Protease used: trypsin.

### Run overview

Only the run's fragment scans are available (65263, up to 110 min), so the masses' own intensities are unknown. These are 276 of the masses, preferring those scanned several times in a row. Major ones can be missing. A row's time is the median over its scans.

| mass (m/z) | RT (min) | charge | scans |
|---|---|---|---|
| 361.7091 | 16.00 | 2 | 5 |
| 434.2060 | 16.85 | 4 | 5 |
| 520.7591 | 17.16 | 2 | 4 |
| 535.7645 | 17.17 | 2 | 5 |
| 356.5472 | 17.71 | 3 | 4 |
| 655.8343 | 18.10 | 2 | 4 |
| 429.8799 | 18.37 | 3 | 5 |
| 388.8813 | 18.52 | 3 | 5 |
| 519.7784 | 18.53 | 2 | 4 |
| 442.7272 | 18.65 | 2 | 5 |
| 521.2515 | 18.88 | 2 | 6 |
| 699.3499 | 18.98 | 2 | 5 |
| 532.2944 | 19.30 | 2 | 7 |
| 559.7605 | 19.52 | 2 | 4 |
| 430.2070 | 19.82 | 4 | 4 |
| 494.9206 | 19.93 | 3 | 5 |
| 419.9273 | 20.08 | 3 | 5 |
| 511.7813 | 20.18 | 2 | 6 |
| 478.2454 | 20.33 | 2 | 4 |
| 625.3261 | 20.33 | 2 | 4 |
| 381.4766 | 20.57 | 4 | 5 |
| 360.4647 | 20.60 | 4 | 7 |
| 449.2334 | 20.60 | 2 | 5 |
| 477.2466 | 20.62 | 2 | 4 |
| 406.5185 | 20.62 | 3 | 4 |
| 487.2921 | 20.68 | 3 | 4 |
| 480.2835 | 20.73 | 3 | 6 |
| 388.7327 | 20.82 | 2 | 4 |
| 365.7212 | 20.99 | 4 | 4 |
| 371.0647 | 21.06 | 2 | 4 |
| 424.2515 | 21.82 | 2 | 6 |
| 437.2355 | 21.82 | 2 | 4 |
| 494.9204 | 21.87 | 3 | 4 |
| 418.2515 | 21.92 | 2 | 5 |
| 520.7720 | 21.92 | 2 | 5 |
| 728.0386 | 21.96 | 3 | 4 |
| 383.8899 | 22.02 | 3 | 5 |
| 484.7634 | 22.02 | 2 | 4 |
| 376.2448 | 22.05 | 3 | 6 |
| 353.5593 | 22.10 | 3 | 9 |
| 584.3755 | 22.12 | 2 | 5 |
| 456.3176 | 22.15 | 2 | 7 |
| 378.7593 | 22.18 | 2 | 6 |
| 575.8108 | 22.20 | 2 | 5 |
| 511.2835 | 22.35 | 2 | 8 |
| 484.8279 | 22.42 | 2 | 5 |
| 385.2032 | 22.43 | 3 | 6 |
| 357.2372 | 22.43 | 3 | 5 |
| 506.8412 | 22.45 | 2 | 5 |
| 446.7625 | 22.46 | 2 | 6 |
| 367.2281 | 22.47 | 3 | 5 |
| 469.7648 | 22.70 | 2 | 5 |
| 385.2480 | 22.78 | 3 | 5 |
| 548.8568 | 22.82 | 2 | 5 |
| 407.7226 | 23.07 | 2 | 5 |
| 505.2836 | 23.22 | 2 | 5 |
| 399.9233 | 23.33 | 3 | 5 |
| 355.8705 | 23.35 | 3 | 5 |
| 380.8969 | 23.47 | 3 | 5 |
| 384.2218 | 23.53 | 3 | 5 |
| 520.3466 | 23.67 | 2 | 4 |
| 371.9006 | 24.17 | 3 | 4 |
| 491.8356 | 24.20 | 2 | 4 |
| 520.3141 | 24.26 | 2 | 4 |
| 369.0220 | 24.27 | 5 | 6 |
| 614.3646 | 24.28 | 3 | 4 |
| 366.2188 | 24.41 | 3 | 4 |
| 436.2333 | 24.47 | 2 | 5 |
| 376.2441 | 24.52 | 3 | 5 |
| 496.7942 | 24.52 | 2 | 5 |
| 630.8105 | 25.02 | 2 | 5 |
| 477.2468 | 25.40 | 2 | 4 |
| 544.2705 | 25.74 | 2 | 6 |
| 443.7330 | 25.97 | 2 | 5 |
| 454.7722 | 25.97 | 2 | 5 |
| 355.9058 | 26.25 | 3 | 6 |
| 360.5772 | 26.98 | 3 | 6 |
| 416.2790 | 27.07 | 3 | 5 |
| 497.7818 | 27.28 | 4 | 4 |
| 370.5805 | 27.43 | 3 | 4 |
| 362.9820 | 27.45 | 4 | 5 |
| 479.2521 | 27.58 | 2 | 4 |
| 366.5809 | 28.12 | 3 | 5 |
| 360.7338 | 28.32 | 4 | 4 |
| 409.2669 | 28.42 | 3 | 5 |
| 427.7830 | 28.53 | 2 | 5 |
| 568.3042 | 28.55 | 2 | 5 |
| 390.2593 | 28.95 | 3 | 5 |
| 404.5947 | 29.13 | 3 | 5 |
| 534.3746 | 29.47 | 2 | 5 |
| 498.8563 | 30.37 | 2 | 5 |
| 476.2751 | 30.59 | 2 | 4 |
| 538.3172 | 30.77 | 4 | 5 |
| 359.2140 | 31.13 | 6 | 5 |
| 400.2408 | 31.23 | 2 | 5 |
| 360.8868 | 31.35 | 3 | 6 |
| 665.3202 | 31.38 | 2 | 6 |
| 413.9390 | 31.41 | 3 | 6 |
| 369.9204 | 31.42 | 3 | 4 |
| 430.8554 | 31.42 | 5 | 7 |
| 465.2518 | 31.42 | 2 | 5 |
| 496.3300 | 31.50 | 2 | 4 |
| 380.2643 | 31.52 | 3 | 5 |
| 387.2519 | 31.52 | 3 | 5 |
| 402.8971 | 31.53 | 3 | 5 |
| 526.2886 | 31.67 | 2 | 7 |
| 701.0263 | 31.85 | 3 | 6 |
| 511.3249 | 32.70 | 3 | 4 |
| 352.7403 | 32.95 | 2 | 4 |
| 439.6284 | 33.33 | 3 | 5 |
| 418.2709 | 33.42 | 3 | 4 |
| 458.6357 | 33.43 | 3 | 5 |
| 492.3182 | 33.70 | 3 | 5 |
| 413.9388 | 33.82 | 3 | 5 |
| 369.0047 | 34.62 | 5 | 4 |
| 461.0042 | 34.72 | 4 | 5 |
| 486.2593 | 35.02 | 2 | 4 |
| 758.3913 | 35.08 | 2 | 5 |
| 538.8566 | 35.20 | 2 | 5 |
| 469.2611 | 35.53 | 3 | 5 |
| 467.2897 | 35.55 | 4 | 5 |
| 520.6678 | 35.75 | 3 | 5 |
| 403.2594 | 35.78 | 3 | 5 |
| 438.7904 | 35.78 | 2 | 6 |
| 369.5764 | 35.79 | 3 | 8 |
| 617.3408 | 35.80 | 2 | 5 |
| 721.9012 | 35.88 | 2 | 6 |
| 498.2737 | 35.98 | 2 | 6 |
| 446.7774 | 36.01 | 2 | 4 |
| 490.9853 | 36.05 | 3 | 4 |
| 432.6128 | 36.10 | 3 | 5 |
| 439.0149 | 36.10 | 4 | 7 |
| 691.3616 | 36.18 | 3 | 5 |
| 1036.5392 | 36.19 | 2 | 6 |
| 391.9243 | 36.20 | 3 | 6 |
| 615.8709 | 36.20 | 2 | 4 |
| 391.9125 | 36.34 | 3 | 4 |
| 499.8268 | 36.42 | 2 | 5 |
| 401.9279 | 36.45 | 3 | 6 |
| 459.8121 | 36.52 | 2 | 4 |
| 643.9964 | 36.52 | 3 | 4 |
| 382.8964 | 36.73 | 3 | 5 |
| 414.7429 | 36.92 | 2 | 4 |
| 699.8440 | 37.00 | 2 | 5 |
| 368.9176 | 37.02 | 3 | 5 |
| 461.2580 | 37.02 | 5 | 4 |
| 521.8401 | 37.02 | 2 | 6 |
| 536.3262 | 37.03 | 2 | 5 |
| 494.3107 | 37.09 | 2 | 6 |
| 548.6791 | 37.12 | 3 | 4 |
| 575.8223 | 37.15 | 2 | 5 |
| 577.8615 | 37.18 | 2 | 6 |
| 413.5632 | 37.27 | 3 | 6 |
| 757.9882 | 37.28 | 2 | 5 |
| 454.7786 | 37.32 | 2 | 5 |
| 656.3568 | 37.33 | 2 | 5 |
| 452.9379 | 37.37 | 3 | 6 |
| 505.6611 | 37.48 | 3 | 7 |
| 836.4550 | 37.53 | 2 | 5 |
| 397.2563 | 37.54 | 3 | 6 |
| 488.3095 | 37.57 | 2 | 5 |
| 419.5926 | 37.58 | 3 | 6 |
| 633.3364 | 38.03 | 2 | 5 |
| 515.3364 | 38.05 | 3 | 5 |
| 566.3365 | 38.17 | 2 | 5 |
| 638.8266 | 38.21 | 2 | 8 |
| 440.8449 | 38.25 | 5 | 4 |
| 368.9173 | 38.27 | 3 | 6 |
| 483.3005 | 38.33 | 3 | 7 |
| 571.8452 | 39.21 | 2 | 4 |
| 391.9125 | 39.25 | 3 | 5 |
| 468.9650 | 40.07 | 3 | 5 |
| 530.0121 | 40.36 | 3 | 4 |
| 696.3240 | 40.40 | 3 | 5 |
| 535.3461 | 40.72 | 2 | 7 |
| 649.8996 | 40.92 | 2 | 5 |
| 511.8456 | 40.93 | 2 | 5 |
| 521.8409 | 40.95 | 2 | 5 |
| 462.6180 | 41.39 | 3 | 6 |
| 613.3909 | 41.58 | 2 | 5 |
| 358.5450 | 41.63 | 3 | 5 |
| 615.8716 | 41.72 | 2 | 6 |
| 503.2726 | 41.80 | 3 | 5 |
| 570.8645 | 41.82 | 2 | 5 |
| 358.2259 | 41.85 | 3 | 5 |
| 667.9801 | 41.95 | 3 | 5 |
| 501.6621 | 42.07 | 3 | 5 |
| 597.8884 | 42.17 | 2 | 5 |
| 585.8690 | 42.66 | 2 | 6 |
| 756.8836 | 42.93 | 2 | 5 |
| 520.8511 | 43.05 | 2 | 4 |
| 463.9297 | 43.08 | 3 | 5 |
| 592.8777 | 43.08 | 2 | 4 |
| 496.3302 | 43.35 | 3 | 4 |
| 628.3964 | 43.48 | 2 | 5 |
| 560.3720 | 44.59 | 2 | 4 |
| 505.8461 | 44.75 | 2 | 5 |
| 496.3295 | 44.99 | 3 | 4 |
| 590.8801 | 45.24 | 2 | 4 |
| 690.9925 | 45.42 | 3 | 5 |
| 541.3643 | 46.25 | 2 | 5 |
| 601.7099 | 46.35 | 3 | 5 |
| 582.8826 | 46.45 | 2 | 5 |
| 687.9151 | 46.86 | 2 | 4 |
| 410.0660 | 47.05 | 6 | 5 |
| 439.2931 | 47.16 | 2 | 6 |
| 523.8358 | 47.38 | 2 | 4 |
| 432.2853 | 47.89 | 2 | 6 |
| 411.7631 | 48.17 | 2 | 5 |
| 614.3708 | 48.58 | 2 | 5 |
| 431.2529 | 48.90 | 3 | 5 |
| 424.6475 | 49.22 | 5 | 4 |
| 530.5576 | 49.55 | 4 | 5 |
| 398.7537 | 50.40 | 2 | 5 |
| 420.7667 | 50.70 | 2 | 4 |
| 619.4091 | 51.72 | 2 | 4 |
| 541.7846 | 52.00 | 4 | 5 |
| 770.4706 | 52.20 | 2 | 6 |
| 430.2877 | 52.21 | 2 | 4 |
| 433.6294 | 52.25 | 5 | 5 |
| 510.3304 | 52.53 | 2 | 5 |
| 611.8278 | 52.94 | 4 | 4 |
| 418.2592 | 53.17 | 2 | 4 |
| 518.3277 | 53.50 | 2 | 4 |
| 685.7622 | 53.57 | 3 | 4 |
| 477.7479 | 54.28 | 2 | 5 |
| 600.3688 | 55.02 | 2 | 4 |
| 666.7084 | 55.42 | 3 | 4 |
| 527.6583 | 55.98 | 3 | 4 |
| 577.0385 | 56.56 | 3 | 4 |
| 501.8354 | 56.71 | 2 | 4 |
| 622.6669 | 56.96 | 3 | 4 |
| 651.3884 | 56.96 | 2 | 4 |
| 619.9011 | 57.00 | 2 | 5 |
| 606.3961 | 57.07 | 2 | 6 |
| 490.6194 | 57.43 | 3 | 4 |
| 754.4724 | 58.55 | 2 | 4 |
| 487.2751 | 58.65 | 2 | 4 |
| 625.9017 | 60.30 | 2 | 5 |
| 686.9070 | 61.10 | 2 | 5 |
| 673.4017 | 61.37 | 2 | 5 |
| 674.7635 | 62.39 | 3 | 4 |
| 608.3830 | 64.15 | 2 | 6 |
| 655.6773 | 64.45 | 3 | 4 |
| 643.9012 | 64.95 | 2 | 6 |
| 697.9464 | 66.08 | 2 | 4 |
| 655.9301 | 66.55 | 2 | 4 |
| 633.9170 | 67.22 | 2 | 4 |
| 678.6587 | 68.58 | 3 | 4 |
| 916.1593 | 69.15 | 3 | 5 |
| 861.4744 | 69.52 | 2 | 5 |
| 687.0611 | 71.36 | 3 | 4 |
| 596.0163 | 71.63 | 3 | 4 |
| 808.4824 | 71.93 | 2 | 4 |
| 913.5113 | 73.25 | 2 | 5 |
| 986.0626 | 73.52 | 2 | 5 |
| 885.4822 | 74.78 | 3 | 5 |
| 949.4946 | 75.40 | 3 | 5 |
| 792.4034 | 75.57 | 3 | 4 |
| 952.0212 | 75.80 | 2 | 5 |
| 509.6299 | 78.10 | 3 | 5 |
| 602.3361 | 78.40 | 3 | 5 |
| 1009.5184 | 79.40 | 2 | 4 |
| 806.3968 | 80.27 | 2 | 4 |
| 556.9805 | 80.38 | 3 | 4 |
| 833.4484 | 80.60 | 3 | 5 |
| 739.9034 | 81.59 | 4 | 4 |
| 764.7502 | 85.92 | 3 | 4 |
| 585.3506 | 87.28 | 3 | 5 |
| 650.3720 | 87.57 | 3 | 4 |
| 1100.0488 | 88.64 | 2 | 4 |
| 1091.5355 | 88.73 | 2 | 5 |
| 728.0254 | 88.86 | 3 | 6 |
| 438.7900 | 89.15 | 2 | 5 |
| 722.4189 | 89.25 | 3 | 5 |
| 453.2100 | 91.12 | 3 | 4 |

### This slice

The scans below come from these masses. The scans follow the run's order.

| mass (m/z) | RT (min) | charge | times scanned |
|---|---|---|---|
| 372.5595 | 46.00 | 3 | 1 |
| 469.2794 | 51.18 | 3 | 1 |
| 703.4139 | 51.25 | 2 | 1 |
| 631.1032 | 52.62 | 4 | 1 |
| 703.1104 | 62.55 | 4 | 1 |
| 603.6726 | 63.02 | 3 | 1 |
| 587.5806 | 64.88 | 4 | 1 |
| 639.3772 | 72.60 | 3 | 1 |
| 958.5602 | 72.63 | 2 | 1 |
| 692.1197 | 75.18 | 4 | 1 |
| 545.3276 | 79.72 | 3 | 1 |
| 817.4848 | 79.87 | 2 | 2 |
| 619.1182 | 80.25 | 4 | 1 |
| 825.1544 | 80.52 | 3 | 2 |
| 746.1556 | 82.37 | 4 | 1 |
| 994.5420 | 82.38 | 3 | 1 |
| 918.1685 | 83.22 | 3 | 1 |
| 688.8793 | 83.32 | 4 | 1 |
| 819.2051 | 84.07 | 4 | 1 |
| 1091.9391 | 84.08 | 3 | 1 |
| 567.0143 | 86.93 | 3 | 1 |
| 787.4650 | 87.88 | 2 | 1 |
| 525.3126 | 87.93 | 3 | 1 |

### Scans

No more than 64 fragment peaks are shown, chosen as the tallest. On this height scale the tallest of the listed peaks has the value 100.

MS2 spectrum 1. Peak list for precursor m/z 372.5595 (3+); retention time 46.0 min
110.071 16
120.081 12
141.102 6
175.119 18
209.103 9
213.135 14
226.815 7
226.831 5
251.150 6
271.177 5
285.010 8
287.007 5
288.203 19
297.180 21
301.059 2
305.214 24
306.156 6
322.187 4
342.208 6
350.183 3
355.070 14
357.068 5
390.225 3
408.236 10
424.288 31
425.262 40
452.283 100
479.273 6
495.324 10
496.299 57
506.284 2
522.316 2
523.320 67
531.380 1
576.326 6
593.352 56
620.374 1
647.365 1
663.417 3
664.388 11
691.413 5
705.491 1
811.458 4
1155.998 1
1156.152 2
Peak labels: 110.071 imm(H), 120.081 imm(F), 175.119 y1, 209.103 int(AH), 213.135 y3 2+, 251.150 int(HL), 271.177 y2-NH3, 288.203 y2, 297.180 y5 2+, 305.214 whole tag, 306.156 int(PAH), 322.187 int(AHL), 408.236 y3-NH3, 424.288 a1, 425.262 y3, 452.283 b1, 479.273 y4-NH3, 495.324 a2, 496.299 y4, 523.320 b2, 576.326 y5-NH3, 593.352 y5, 620.374 b3, 647.365 y6-NH3, 663.417 a4, 664.388 y6, 691.413 b4
Matches:
1. [TMTpro]-FAPAHLR 99%

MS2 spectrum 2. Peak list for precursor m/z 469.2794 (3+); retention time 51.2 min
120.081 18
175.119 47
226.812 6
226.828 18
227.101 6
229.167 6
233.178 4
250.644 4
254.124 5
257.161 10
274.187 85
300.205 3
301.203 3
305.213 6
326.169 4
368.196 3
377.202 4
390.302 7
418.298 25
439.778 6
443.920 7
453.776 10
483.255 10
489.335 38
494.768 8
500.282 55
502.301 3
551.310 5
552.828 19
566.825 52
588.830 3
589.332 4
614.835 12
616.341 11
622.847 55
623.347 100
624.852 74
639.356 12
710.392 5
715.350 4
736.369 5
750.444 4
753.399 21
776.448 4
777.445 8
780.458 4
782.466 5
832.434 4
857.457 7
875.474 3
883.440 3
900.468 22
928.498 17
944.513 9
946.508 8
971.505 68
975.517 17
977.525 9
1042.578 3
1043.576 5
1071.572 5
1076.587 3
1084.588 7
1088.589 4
Peak labels: 120.081 imm(F), 175.119 y1, 227.101 int(PE), 250.644 y4 2+, 257.161 y2-NH3, 274.187 y2, 305.213 whole tag, 326.169 int(PEV), 377.202 y6-NH3 2+, 390.302 a1, 418.298 b1, 453.776 b5 2+, 483.255 y4-NH3, 489.335 b2, 494.768 y8 2+, 500.282 y4, 502.301 b6 2+, 566.825 b7 2+, 639.356 y5-NH3, 750.444 b4, 753.399 y6-NH3, 900.468 y7-NH3, 971.505 y8-NH3
Matches:
1. [TMTpro]-IAFNRPEVR 99%

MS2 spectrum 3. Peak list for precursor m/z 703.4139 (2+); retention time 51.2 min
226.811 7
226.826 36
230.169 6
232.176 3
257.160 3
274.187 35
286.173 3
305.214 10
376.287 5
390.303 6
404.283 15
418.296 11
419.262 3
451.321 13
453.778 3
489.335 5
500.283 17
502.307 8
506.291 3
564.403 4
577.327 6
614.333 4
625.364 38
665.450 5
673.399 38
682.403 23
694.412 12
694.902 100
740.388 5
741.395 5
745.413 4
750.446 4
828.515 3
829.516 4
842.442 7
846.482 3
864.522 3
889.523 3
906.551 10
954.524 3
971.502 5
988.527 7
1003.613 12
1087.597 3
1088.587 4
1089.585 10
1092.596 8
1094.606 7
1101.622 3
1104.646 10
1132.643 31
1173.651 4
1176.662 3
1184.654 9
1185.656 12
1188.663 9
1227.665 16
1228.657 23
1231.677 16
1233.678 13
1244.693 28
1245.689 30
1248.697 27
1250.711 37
The same neutral mass as scan 2, in a different charge state and at about the same time. Recurring here: that scan's b1, b2, b4, b5 2+, b6 2+, y2 and y4.
Peak labels: 257.160 y2-NH3, 274.187 y2, 305.214 whole tag, 390.303 a1, 418.296 b1, 453.778 b5 2+, 489.335 b2, 500.283 y4, 502.307 b6 2+, 694.412 precursor-H2O 2+, 694.902 precursor-NH3 2+, 750.446 b4, 889.523 b5-NH3, 906.551 b5, 971.502 y8-NH3, 988.527 y8, 1104.646 a7, 1132.643 b7
Matches:
1. [TMTpro]-IAFNRPEVR 98%

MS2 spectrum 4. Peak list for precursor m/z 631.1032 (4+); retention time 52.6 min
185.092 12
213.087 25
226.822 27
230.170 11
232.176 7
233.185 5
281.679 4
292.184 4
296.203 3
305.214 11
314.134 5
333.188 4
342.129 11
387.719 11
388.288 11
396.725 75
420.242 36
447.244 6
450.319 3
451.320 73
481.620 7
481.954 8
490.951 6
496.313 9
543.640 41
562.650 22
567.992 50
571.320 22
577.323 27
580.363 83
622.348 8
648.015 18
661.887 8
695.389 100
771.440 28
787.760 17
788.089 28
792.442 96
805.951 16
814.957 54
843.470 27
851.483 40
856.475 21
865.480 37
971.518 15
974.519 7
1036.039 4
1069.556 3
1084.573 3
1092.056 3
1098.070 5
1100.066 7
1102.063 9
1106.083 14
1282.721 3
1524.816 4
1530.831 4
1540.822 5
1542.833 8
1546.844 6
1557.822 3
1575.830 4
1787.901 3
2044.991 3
Peak labels: 185.092 int(PD-CO), 213.087 int(PD), 281.679 y2-H2O 2+, 305.214 whole tag, 314.134 int(TPD), 342.129 int(PDE), 387.719 y4-H2O 2+, 396.725 y4 2+, 420.242 b1, 447.244 y5 2+, 451.320 y1, 490.951 b7 3+, 496.313 b3-NH3 2+, 543.640 b9 3+, 577.323 b10 3+, 580.363 y2, 648.015 b12 3+, 661.887 b6-NH3 2+, 695.389 y3, 771.440 b8 2+, 792.442 y4, 805.951 b9-H2O 2+, 814.957 b9 2+, 856.475 b10-H2O 2+, 865.480 b10 2+, 971.518 b12 2+, 1036.039 b13 2+
Matches:
1. [TMTpro]-DK[TMTpro]RPFSMASTPDEK[TMTpro] 99%

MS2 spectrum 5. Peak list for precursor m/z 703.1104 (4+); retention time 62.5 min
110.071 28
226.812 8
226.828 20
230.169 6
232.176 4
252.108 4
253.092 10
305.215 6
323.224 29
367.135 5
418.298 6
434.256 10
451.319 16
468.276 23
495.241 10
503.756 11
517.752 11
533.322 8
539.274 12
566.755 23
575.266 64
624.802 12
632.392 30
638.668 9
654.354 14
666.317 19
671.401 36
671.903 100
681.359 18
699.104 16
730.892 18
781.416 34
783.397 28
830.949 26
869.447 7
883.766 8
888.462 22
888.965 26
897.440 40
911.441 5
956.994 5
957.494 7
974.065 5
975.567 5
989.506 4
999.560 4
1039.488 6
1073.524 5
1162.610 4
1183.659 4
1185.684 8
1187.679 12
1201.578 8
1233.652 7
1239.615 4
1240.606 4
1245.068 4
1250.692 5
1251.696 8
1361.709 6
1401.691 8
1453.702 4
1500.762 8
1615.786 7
Peak labels: -
Matches: no peptide assigned

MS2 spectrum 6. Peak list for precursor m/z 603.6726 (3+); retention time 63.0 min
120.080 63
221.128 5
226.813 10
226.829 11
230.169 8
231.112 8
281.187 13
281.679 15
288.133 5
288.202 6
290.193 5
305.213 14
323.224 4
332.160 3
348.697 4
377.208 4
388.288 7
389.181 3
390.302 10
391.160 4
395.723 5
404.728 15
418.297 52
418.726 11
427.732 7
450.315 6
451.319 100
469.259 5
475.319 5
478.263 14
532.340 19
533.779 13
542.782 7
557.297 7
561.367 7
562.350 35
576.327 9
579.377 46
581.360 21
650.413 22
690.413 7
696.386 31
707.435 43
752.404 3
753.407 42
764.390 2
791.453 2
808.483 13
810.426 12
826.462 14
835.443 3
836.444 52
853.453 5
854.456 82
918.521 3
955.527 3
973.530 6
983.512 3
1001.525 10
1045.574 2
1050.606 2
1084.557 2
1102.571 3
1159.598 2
Peak labels: 120.080 imm(F), 281.679 y2-NH3 2+, 290.193 y2 2+, 305.213 whole tag, 390.302 a1, 418.297 b1, 451.319 y1, 561.367 y2-H2O, 562.350 y2-NH3, 579.377 y2, 581.360 b2, 650.413 y3, 690.413 y4-NH3, 696.386 b3, 707.435 y4, 753.407 b4, 791.453 y5-NH3, 808.483 y5, 826.462 a5, 836.444 b5-H2O, 854.456 b5, 973.530 a6, 983.512 b6-H2O, 1001.525 b6, 1084.557 b7-H2O, 1102.571 b7, 1159.598 b8
Matches:
1. [TMTpro]-IYDGTFTGAQK[TMTpro] 99%

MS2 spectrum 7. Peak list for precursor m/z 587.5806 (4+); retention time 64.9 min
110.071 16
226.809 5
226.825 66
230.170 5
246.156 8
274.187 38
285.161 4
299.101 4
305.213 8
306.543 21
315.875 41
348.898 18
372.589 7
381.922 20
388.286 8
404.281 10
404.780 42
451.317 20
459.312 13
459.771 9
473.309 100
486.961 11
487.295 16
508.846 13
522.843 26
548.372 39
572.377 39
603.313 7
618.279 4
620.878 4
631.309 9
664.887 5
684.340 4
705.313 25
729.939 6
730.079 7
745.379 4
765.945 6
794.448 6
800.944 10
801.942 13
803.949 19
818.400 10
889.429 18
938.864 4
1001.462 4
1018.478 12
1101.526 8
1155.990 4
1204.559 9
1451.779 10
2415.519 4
Peak labels: 110.071 imm(H), 274.187 y2, 305.213 whole tag, 315.875 b3 3+, 348.898 b4 3+, 381.922 b5 3+, 404.780 b2 2+, 473.309 b3 2+, 486.961 b7 3+, 487.295 b7 3+ isotope, 522.843 b4 2+, 572.377 b5 2+, 618.279 y5, 705.313 y6, 729.939 b7 2+, 818.400 y7, 889.429 y8, 1018.478 y9, 1204.559 y10
Matches:
1. [TMTpro]-AK[TMTpro]HVVWEALSNDDVR 99%

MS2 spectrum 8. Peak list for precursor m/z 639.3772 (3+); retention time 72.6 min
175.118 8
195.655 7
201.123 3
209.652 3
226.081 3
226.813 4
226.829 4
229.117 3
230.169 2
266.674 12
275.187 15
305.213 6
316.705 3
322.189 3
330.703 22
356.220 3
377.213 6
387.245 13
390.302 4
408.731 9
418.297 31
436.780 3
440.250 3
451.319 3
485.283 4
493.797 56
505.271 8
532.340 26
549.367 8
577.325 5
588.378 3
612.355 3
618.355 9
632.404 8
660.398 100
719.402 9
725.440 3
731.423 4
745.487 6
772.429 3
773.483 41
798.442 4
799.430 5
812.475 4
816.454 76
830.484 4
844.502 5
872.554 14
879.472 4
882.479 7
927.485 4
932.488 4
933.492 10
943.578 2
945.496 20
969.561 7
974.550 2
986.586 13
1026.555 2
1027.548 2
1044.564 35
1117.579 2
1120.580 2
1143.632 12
Peak labels: 175.118 y1, 201.123 int(VE-CO), 229.117 int(VE), 305.213 whole tag, 377.213 y3, 390.302 a1, 408.731 y7 2+, 418.297 b1, 440.250 int(PTLQ), 505.271 y4, 532.340 b2, 618.355 y5, 632.404 a3, 660.398 b3, 719.402 y6, 745.487 a4, 773.483 b4, 798.442 y7-H2O, 799.430 y7-NH3, 816.454 y7, 872.554 b5, 927.485 y8-H2O, 945.496 y8, 1026.555 y9-H2O, 1044.564 y9, 1143.632 y10
Matches:
1. [TMTpro]-INQLVVEPTLQTTR 99%
Probably mixed in: [TMTpro]-LPESLVLGTDHK[TMTpro] (3+), giving 451.319 y1, 588.378 y2, 731.423 b4, 844.502 b5, 943.578 b6, 974.550 y6

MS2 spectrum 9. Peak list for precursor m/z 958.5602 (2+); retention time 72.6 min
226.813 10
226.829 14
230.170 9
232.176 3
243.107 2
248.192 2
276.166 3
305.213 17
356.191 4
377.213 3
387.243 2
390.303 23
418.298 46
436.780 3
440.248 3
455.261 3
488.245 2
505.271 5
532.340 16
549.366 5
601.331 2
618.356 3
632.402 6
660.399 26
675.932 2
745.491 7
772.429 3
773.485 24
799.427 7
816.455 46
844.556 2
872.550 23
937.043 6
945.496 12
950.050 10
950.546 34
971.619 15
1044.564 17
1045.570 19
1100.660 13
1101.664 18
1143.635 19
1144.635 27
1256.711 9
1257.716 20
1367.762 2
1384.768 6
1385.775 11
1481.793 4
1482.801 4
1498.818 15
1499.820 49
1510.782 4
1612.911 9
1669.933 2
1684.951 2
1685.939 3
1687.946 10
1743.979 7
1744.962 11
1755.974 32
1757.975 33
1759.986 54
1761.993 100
Same neutral mass as scan 8, in a different charge state and at about the same time. Shared peaks include scan 8's b5, y3, y4, y5, y7, y8, y9 and y10.
Peak labels: 276.166 y2, 305.213 whole tag, 356.191 int(NQL), 377.213 y3, 390.303 a1, 418.298 b1, 440.248 int(PTLQ), 455.261 int(NQLV), 488.245 y4-NH3, 505.271 y4, 532.340 b2, 601.331 y5-NH3, 618.356 y5, 632.402 a3, 660.399 b3, 745.491 a4, 773.485 b4, 799.427 y7-NH3, 816.455 y7, 844.556 a5, 872.550 b5, 945.496 y8, 950.050 precursor-NH3 2+, 971.619 b6, 1044.564 y9, 1045.570 y9 isotope, 1100.660 b7, 1143.635 y10, 1256.711 y11, 1384.768 y12, 1481.793 y13-NH3, 1482.801 y13-NH3 isotope, 1498.818 y13
Matches:
1. [TMTpro]-INQLVVEPTLQTTR 99%

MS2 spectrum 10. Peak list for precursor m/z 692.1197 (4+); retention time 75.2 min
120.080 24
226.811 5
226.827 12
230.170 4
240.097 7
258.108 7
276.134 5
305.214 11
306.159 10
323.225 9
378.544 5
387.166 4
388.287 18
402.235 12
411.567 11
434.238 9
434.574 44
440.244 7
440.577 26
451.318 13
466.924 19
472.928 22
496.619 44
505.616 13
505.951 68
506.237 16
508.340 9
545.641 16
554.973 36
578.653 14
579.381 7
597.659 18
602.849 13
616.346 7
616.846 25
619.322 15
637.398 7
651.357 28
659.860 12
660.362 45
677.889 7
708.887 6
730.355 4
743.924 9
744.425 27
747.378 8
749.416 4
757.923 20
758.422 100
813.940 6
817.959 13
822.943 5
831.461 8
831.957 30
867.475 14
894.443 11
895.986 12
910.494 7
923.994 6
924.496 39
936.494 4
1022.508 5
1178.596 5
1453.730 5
Peak labels: 120.080 imm(F), 240.097 b2-H2O, 258.108 b2, 305.214 whole tag, 306.159 y2, 387.166 b3-H2O, 506.237 y4, 619.322 y5, 659.860 y20 4+, 730.355 y6-NH3, 747.378 y6, 813.940 b12-H2O 2+, 822.943 b12 2+, 894.443 y7, 1022.508 y8, 1178.596 y10, 1453.730 y12
Matches:
1. EQFGK[TMTpro]PIAHFQGVQFQLAEMR 90%

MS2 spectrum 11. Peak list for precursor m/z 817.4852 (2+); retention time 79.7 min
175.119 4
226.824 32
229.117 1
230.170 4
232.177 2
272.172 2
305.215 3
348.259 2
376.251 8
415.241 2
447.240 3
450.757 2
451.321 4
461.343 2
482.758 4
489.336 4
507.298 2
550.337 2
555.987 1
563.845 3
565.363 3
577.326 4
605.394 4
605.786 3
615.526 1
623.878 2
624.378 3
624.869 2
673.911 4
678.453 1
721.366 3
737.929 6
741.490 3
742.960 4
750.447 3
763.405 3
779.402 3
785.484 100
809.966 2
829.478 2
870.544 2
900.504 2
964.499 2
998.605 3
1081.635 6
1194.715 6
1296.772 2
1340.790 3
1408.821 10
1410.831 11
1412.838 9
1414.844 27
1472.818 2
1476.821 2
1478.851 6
Peak labels: 175.119 y1, 305.215 whole tag, 348.259 a1, 376.251 b1, 461.343 a2, 489.336 b2, 741.490 y7, 785.484 precursor-CH4SO 2+, 829.478 b5-CH4SO, 870.544 y8, 900.504 b6-CH4SO, 964.499 b6, 998.605 y9, 1081.635 y10-CH4SO, 1194.715 y11-CH4SO
Matches:
1. [TMTpro]-ALM[Oxidation]QEALLAVVR 90%

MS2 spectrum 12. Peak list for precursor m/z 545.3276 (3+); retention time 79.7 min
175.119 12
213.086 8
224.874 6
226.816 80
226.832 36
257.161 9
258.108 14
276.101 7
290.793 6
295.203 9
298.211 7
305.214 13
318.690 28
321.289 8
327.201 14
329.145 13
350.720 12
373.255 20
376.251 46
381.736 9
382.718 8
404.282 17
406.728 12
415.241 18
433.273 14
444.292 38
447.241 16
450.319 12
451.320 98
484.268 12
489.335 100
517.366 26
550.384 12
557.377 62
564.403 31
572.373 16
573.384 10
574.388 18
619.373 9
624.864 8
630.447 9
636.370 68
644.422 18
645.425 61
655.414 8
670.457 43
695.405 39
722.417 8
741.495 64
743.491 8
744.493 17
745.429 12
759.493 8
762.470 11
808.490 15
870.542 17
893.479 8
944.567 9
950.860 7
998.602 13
The same neutral mass as scan 11, in a different charge state and at about the same time. Recurring here: scan 11's b1, b2, y1, y7, y8 and y9.
Peak labels: 175.119 y1, 257.161 y2-NH3, 298.211 int(ALL), 305.214 whole tag, 329.145 int(QEA), 373.255 y3, 376.251 b1, 444.292 y4, 489.335 b2, 557.377 y5, 572.373 b3-CH4SO, 636.370 b3, 670.457 y6, 741.495 y7, 870.542 y8, 893.479 b5, 998.602 y9
Matches:
1. [TMTpro]-ALM[Oxidation]QEALLAVVR 99%

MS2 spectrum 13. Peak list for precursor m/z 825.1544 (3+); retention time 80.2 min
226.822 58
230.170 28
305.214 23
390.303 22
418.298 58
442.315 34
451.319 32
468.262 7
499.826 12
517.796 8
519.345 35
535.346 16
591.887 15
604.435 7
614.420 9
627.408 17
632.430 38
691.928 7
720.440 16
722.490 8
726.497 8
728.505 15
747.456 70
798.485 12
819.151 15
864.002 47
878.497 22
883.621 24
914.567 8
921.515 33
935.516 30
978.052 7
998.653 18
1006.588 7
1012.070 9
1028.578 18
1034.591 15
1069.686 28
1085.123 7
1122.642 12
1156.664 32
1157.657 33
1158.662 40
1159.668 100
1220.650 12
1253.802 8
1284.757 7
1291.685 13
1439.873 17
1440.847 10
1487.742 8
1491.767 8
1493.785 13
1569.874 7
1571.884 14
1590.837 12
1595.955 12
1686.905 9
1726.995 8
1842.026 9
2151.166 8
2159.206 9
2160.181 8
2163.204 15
Peak labels: 305.214 whole tag, 390.303 a1, 418.298 b1, 442.315 y2 2+, 451.319 y1, 499.826 y3 2+, 519.345 b2, 535.346 y4 2+, 591.887 y5 2+, 604.435 a3, 614.420 b3-H2O, 627.408 y6 2+, 632.430 b3, 691.928 y7 2+, 720.440 y8 2+, 747.456 b4, 798.485 y10 2+, 819.151 precursor-H2O 3+, 864.002 y11 2+, 878.497 b5, 883.621 y2, 921.515 y12 2+, 935.516 b6, 978.052 y13 2+, 998.653 y3, 1006.588 a7, 1012.070 b14 2+, 1028.578 y14 2+, 1034.591 b7, 1069.686 y4, 1220.650 b9, 1253.802 y6, 1291.685 b10, 1439.873 y8, 1590.837 b13, 1595.955 y10, 1726.995 y11, 1842.026 y12
Matches:
1. [TMTpro]-ITLN[Deamidated]MGVGEAIADK[TMTpro]K[TMTpro] 99%

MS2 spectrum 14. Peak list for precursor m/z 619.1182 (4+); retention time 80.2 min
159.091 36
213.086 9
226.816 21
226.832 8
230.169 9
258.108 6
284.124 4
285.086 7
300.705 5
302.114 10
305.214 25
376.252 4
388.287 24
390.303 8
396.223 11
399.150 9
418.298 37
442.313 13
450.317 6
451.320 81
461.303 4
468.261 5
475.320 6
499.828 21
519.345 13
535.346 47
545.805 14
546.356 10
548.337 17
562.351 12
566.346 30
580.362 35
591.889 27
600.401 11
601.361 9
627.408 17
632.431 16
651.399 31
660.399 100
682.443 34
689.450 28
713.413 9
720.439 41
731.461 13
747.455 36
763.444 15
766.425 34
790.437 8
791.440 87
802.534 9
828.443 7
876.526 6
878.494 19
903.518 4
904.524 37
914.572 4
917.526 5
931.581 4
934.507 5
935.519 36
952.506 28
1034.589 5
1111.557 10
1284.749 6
Same neutral mass as scan 13, at another charge and at about the same time. The peaks in common include scan 13's b7, y1, y2 2+, y3 2+, y4 2+, y5 2+, y6 2+ and y8 2+.
Peak labels: 258.108 int(GEA), 305.214 whole tag, 390.303 a1, 418.298 b1, 442.313 y2 2+, 451.320 y1, 499.828 y3 2+, 519.345 b2, 535.346 y4 2+, 591.889 y5 2+, 627.408 y6 2+, 632.431 b3, 720.439 y8 2+, 747.455 b4, 878.494 b5, 935.519 b6, 1034.589 b7
Matches:
1. [TMTpro]-ITLN[Deamidated]MGVGEAIADK[TMTpro]K[TMTpro] 99%

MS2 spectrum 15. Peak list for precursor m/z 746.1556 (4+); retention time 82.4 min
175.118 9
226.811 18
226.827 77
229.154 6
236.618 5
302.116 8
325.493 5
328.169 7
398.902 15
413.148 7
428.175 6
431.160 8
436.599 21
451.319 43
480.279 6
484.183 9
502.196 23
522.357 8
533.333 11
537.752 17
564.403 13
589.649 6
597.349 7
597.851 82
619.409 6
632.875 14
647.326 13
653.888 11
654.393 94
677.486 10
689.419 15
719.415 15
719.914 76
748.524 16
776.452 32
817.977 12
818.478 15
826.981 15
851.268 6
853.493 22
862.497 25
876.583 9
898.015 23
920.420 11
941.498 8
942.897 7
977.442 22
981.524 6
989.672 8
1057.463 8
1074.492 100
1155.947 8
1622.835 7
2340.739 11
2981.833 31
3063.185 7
Peak labels: 175.118 y1, 428.175 int(PGSGE), 533.333 b4 2+, 537.752 y10 2+, 597.851 b5 2+, 647.326 y5, 654.393 b6 2+, 719.914 b7 2+, 776.452 b8 2+, 817.977 b9-H2O 2+, 818.478 b9-H2O 2+ isotope, 826.981 b9 2+, 853.493 b10-H2O 2+, 862.497 b10 2+, 898.015 b11 2+, 920.420 y8, 977.442 y9, 1057.463 y10-NH3, 1074.492 y10
Matches:
1. [TMTpro]-VNDK[TMTpro]ELMITAALPGSGEWGTQR 99%

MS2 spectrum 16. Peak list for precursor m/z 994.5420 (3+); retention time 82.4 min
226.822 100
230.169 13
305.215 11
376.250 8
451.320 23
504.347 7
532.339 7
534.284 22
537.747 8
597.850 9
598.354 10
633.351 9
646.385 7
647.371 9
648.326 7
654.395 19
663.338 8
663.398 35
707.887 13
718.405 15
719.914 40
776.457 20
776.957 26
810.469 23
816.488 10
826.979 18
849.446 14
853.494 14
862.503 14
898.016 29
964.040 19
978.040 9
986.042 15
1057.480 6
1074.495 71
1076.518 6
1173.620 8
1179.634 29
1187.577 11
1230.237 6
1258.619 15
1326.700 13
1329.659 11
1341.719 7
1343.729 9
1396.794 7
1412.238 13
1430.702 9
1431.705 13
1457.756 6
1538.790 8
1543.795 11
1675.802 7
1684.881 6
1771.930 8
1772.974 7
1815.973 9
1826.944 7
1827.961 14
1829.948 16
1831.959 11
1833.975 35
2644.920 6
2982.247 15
Same neutral mass as scan 15, at another charge and at about the same time. Shared peaks include that scan's b6 2+, b7 2+, b8 2+, b9 2+, b10 2+, b11 2+, y10 and y10 2+.
Peak labels: 305.215 whole tag, 537.747 y10 2+, 597.850 b5 2+, 598.354 b5 2+ isotope, 633.351 b3, 654.395 b6 2+, 719.914 b7 2+, 776.457 b8 2+, 776.957 b8 2+ isotope, 826.979 b9 2+, 853.494 b10-H2O 2+, 862.503 b10 2+, 898.016 b11 2+, 1057.480 y10-NH3, 1074.495 y10, 1187.577 y11, 1258.619 y12, 1329.659 y13, 1430.702 y14, 1431.705 y14 isotope, 1543.795 y15
Matches:
1. [TMTpro]-VNDK[TMTpro]ELMITAALPGSGEWGTQR 90%

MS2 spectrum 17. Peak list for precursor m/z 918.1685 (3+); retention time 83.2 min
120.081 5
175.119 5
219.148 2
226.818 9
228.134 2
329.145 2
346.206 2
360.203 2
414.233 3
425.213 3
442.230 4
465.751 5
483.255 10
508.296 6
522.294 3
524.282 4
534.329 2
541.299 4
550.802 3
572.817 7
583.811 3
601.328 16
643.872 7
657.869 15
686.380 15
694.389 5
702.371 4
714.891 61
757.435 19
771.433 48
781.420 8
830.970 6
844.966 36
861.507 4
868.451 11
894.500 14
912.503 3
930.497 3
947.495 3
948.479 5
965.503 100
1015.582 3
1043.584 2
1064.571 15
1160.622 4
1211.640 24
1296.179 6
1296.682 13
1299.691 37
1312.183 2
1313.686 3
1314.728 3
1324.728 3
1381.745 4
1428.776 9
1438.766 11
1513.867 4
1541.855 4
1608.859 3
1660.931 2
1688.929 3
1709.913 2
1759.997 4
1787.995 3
Peak labels: 120.081 imm(F), 175.119 y1, 228.134 int(NI), 329.145 int(PSSG), 360.203 b3 2+, 425.213 y3, 442.230 int(PSSGI), 465.751 b5 2+, 483.255 y9 2+, 522.294 b6 2+, 524.282 y4, 541.299 int(PSSGIV), 572.817 b7 2+, 601.328 b8 2+, 657.869 b9 2+, 686.380 b10 2+, 694.389 y6, 702.371 b3-NH3, 714.891 b11 2+, 771.433 b12 2+, 781.420 y7, 844.966 b13 2+, 868.451 y8, 894.500 b14 2+, 930.497 b5, 947.495 y9-H2O, 948.479 y9-NH3, 965.503 y9, 1015.582 a6, 1043.584 b6, 1064.571 y10, 1211.640 y11, 1314.728 b9, 1324.728 y12, 1381.745 y13, 1428.776 b11, 1438.766 y14, 1513.867 a12, 1541.855 b12, 1608.859 y16, 1660.931 a13, 1688.929 b13, 1709.913 y17, 1759.997 a14, 1787.995 b14
Matches:
1. [TMTpro]-EREPNITGLGGIFVPSSGIVSYR 99%

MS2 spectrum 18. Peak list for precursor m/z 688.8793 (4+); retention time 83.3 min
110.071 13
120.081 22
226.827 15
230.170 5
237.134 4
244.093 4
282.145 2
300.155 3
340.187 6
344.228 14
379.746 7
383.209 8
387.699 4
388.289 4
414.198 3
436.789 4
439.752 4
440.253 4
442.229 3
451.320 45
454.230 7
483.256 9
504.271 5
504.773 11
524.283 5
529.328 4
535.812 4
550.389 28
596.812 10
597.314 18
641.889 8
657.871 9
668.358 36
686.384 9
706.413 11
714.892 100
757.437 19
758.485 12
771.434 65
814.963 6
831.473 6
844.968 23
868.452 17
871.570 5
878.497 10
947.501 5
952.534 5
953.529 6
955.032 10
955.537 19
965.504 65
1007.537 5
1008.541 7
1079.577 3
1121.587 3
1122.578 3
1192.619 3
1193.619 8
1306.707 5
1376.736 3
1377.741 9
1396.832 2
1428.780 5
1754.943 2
The same neutral mass as scan 17, at another charge and at about the same time. Shared peaks include scan 17's b11, b11 2+, b12 2+, b13 2+, y4, y8, y9 and y9 2+.
Peak labels: 120.081 imm(F), 442.229 int(PSSGI), 454.230 int(EPNI), 483.256 y9 2+, 524.283 y4, 597.314 y11-H2O 2+, 657.871 b9 2+, 686.384 b10 2+, 714.892 b11 2+, 771.434 b12 2+, 844.968 b13 2+, 868.452 y8, 947.501 y9-H2O, 965.504 y9, 1008.541 y20-H2O 2+, 1306.707 y12-H2O, 1428.780 b11
Matches:
1. [TMTpro]-EREPNITGLGGIFVPSSGIVSYR 90%
Probably mixed in: [TMTpro]-SFEPLENALAHVK[TMTpro] (3+), giving 451.320 y1, 550.389 y2, 668.358 b3, 758.485 y4, 871.570 y5, 878.497 b5, 1007.537 b6, 1121.587 b7, 1192.619 b8, 1376.736 b10

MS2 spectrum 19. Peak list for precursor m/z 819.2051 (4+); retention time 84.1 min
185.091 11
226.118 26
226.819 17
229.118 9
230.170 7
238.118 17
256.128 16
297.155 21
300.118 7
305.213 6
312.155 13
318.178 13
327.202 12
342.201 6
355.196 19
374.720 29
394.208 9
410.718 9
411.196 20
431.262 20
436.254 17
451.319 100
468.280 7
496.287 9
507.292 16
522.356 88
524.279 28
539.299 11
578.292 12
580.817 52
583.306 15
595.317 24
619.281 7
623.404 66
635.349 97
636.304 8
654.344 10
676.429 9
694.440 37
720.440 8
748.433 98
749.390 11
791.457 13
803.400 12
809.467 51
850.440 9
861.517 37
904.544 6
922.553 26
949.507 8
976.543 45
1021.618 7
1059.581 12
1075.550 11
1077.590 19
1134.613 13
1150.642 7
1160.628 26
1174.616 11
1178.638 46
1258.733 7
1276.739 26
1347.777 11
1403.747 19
Peak labels: 185.091 int(PS), 226.118 int(PQ), 229.118 int(LD), 238.118 int(APS-H2O), 256.128 int(APS), 297.155 int(QPA), 305.213 whole tag, 342.201 int(ILD), 355.196 int(PSAV), 394.208 int(PQPA), 411.196 int(PAQN), 436.254 b1, 451.319 y1, 468.280 int(PSAVI), 507.292 b2, 522.356 y2, 524.279 int(PAQNI), 583.306 int(PSAVID), 595.317 int(PAQNIA), 623.404 y3, 635.349 b3, 636.304 int(PQPAQN), 676.429 y4-H2O, 694.440 y4, 720.440 a4, 748.433 b4, 791.457 y5-H2O, 809.467 y5, 861.517 b5, 904.544 y6-H2O, 922.553 y6, 976.543 b6, 1021.618 y7, 1059.581 b7-H2O, 1077.590 b7, 1150.642 a8, 1160.628 b8-H2O, 1178.638 b8, 1258.733 y10-H2O, 1276.739 y10, 1347.777 y11, 1403.747 b10
Matches:
1. [TMTpro]-MAQILDTTPQPAQNIAPSAVIDATAK[TMTpro] 99%

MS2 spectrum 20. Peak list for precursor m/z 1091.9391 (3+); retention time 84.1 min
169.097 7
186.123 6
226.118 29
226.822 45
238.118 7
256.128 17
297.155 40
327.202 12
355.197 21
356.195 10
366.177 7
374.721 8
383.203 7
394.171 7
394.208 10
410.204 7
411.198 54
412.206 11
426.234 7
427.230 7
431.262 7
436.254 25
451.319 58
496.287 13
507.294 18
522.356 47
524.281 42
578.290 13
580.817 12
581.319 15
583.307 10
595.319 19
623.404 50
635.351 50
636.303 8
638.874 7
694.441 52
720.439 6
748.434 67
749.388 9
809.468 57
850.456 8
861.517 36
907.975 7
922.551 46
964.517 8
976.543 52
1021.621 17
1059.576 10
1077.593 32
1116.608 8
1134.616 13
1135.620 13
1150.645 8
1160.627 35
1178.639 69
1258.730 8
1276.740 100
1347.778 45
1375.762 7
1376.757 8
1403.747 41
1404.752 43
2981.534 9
Same neutral mass as scan 19, in a different charge state and at about the same time. Recurring here: scan 19's y2, y3, y4, y5, y6, y7, y10 and y11.
Peak labels: 169.097 int(PA), 226.118 int(PQ), 238.118 int(APS-H2O), 256.128 int(APS), 297.155 int(QPA), 355.197 int(PSAV), 356.195 int(QNI), 394.208 int(PQPA), 411.198 int(PAQN), 427.230 int(AQNI), 436.254 b1, 451.319 y1, 507.294 b2, 522.356 y2, 524.281 int(PAQNI), 583.307 int(PSAVID), 595.319 int(PAQNIA), 623.404 y3, 635.351 b3, 638.874 y10 2+, 694.441 y4, 720.439 a4, 748.434 b4, 809.468 y5, 861.517 b5, 922.551 y6, 976.543 b6, 1021.621 y7, 1059.576 b7-H2O, 1077.593 b7, 1150.645 a8, 1160.627 b8-H2O, 1178.639 b8, 1258.730 y10-H2O, 1276.740 y10, 1347.778 y11, 1375.762 a10, 1376.757 a10 isotope, 1403.747 b10, 1404.752 b10 isotope
Matches:
1. [TMTpro]-MAQILDTTPQPAQNIAPSAVIDATAK[TMTpro] 99%

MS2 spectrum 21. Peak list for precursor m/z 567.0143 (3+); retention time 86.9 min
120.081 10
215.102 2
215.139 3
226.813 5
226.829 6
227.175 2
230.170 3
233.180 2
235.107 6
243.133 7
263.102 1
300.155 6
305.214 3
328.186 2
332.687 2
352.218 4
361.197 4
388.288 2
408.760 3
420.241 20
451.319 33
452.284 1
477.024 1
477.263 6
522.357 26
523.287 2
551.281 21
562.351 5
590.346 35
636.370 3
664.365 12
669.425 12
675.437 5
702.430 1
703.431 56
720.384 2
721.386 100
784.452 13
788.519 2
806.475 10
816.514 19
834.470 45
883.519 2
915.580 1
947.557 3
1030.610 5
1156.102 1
Peak labels: 120.081 imm(F), 215.102 int(VD), 227.175 int(IL), 235.107 int(DF-CO), 263.102 int(DF), 305.214 whole tag, 328.186 int(LVD), 420.241 b1, 451.319 y1, 477.263 b2, 522.357 y2, 562.351 a3, 590.346 b3, 669.425 y3, 675.437 a4, 703.431 b4, 784.452 y4, 788.519 a5, 816.514 b5, 883.519 y5, 915.580 b6, 1030.610 b7
Matches:
1. [TMTpro]-N[Deamidated]GILLVDFAK[TMTpro] 99%

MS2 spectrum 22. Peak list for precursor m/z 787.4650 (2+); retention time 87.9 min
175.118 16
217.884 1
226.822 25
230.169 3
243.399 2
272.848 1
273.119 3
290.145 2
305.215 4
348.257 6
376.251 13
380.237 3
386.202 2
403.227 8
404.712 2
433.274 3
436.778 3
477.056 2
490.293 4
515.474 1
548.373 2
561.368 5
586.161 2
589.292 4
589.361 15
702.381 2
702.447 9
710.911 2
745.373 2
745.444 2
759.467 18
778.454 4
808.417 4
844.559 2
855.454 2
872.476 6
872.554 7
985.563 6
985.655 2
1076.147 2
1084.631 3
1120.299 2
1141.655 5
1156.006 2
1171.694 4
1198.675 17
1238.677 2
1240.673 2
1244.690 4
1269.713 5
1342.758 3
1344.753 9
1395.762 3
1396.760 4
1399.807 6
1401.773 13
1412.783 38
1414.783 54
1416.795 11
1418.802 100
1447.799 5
Peak labels: 175.118 y1, 273.119 y2-NH3, 290.145 y2, 305.215 whole tag, 348.257 a1, 376.251 b1, 386.202 y3-NH3, 403.227 y3, 433.274 b2, 490.293 b3, 561.368 a4, 589.292 y5, 589.361 b4, 702.381 y6, 702.447 b5, 759.467 b6, 778.454 precursor-H2O 2+, 844.559 a7, 855.454 y8-NH3, 872.476 y8, 872.554 b7, 985.563 y9, 1084.631 y10, 1141.655 y11, 1171.694 b10, 1198.675 y12, 1399.807 b12
Matches:
1. [TMTpro]-AGGVIGILGELDR 50%
2. [TMTpro]-AGGVLGILGELDR 50%

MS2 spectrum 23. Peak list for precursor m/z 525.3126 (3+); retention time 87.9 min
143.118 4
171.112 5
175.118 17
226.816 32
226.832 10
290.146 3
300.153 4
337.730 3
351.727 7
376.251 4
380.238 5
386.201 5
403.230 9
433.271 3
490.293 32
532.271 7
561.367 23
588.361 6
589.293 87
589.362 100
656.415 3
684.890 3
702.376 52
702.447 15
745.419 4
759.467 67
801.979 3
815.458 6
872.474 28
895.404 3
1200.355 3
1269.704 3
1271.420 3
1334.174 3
Peak labels: 143.118 int(IG-CO), 171.112 int(IG), 175.118 y1, 290.146 y2, 300.153 int(LGE), 376.251 b1, 386.201 y3-NH3, 403.230 y3, 433.271 b2, 490.293 b3, 532.271 y4, 561.367 a4, 589.293 y5, 589.362 b4, 702.376 y6, 702.447 b5, 759.467 b6, 815.458 y7, 872.474 y8
Matches:
1. [TMTpro]-AGGVIGILGELDR 50%
2. [TMTpro]-AGGVLGILGELDR 50%

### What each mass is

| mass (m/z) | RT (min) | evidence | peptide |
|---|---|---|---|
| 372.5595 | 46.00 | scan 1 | [TMTpro]-FAPAHLR |
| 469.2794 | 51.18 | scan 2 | [TMTpro]-IAFNRPEVR |
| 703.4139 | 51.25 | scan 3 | [TMTpro]-IAFNRPEVR |
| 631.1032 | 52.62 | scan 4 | [TMTpro]-DK[TMTpro]RPFSMASTPDEK[TMTpro] |
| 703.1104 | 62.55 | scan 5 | unassigned |
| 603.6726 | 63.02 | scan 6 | [TMTpro]-IYDGTFTGAQK[TMTpro] |
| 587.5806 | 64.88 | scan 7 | [TMTpro]-AK[TMTpro]HVVWEALSNDDVR |
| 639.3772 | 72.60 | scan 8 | [TMTpro]-INQLVVEPTLQTTR |
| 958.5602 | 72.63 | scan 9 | [TMTpro]-INQLVVEPTLQTTR |
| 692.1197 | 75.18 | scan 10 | EQFGK[TMTpro]PIAHFQGVQFQLAEMR |
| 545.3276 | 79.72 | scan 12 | [TMTpro]-ALM[Oxidation]QEALLAVVR |
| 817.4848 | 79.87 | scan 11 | [TMTpro]-ALM[Oxidation]QEALLAVVR |
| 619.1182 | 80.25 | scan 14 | [TMTpro]-ITLN[Deamidated]MGVGEAIADK[TMTpro]K[TMTpro] |
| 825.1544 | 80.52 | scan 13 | [TMTpro]-ITLN[Deamidated]MGVGEAIADK[TMTpro]K[TMTpro] |
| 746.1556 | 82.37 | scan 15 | [TMTpro]-VNDK[TMTpro]ELMITAALPGSGEWGTQR |
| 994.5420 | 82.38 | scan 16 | [TMTpro]-VNDK[TMTpro]ELMITAALPGSGEWGTQR |
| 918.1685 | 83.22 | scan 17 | [TMTpro]-EREPNITGLGGIFVPSSGIVSYR |
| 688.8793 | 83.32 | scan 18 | [TMTpro]-EREPNITGLGGIFVPSSGIVSYR |
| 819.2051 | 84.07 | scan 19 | [TMTpro]-MAQILDTTPQPAQNIAPSAVIDATAK[TMTpro] |
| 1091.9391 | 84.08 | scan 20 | [TMTpro]-MAQILDTTPQPAQNIAPSAVIDATAK[TMTpro] |
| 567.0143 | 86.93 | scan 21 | [TMTpro]-N[Deamidated]GILLVDFAK[TMTpro] |
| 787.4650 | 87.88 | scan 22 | [TMTpro]-AGGVIGILGELDR (I or L uncertain) |
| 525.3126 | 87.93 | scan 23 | [TMTpro]-AGGVIGILGELDR (I or L uncertain) |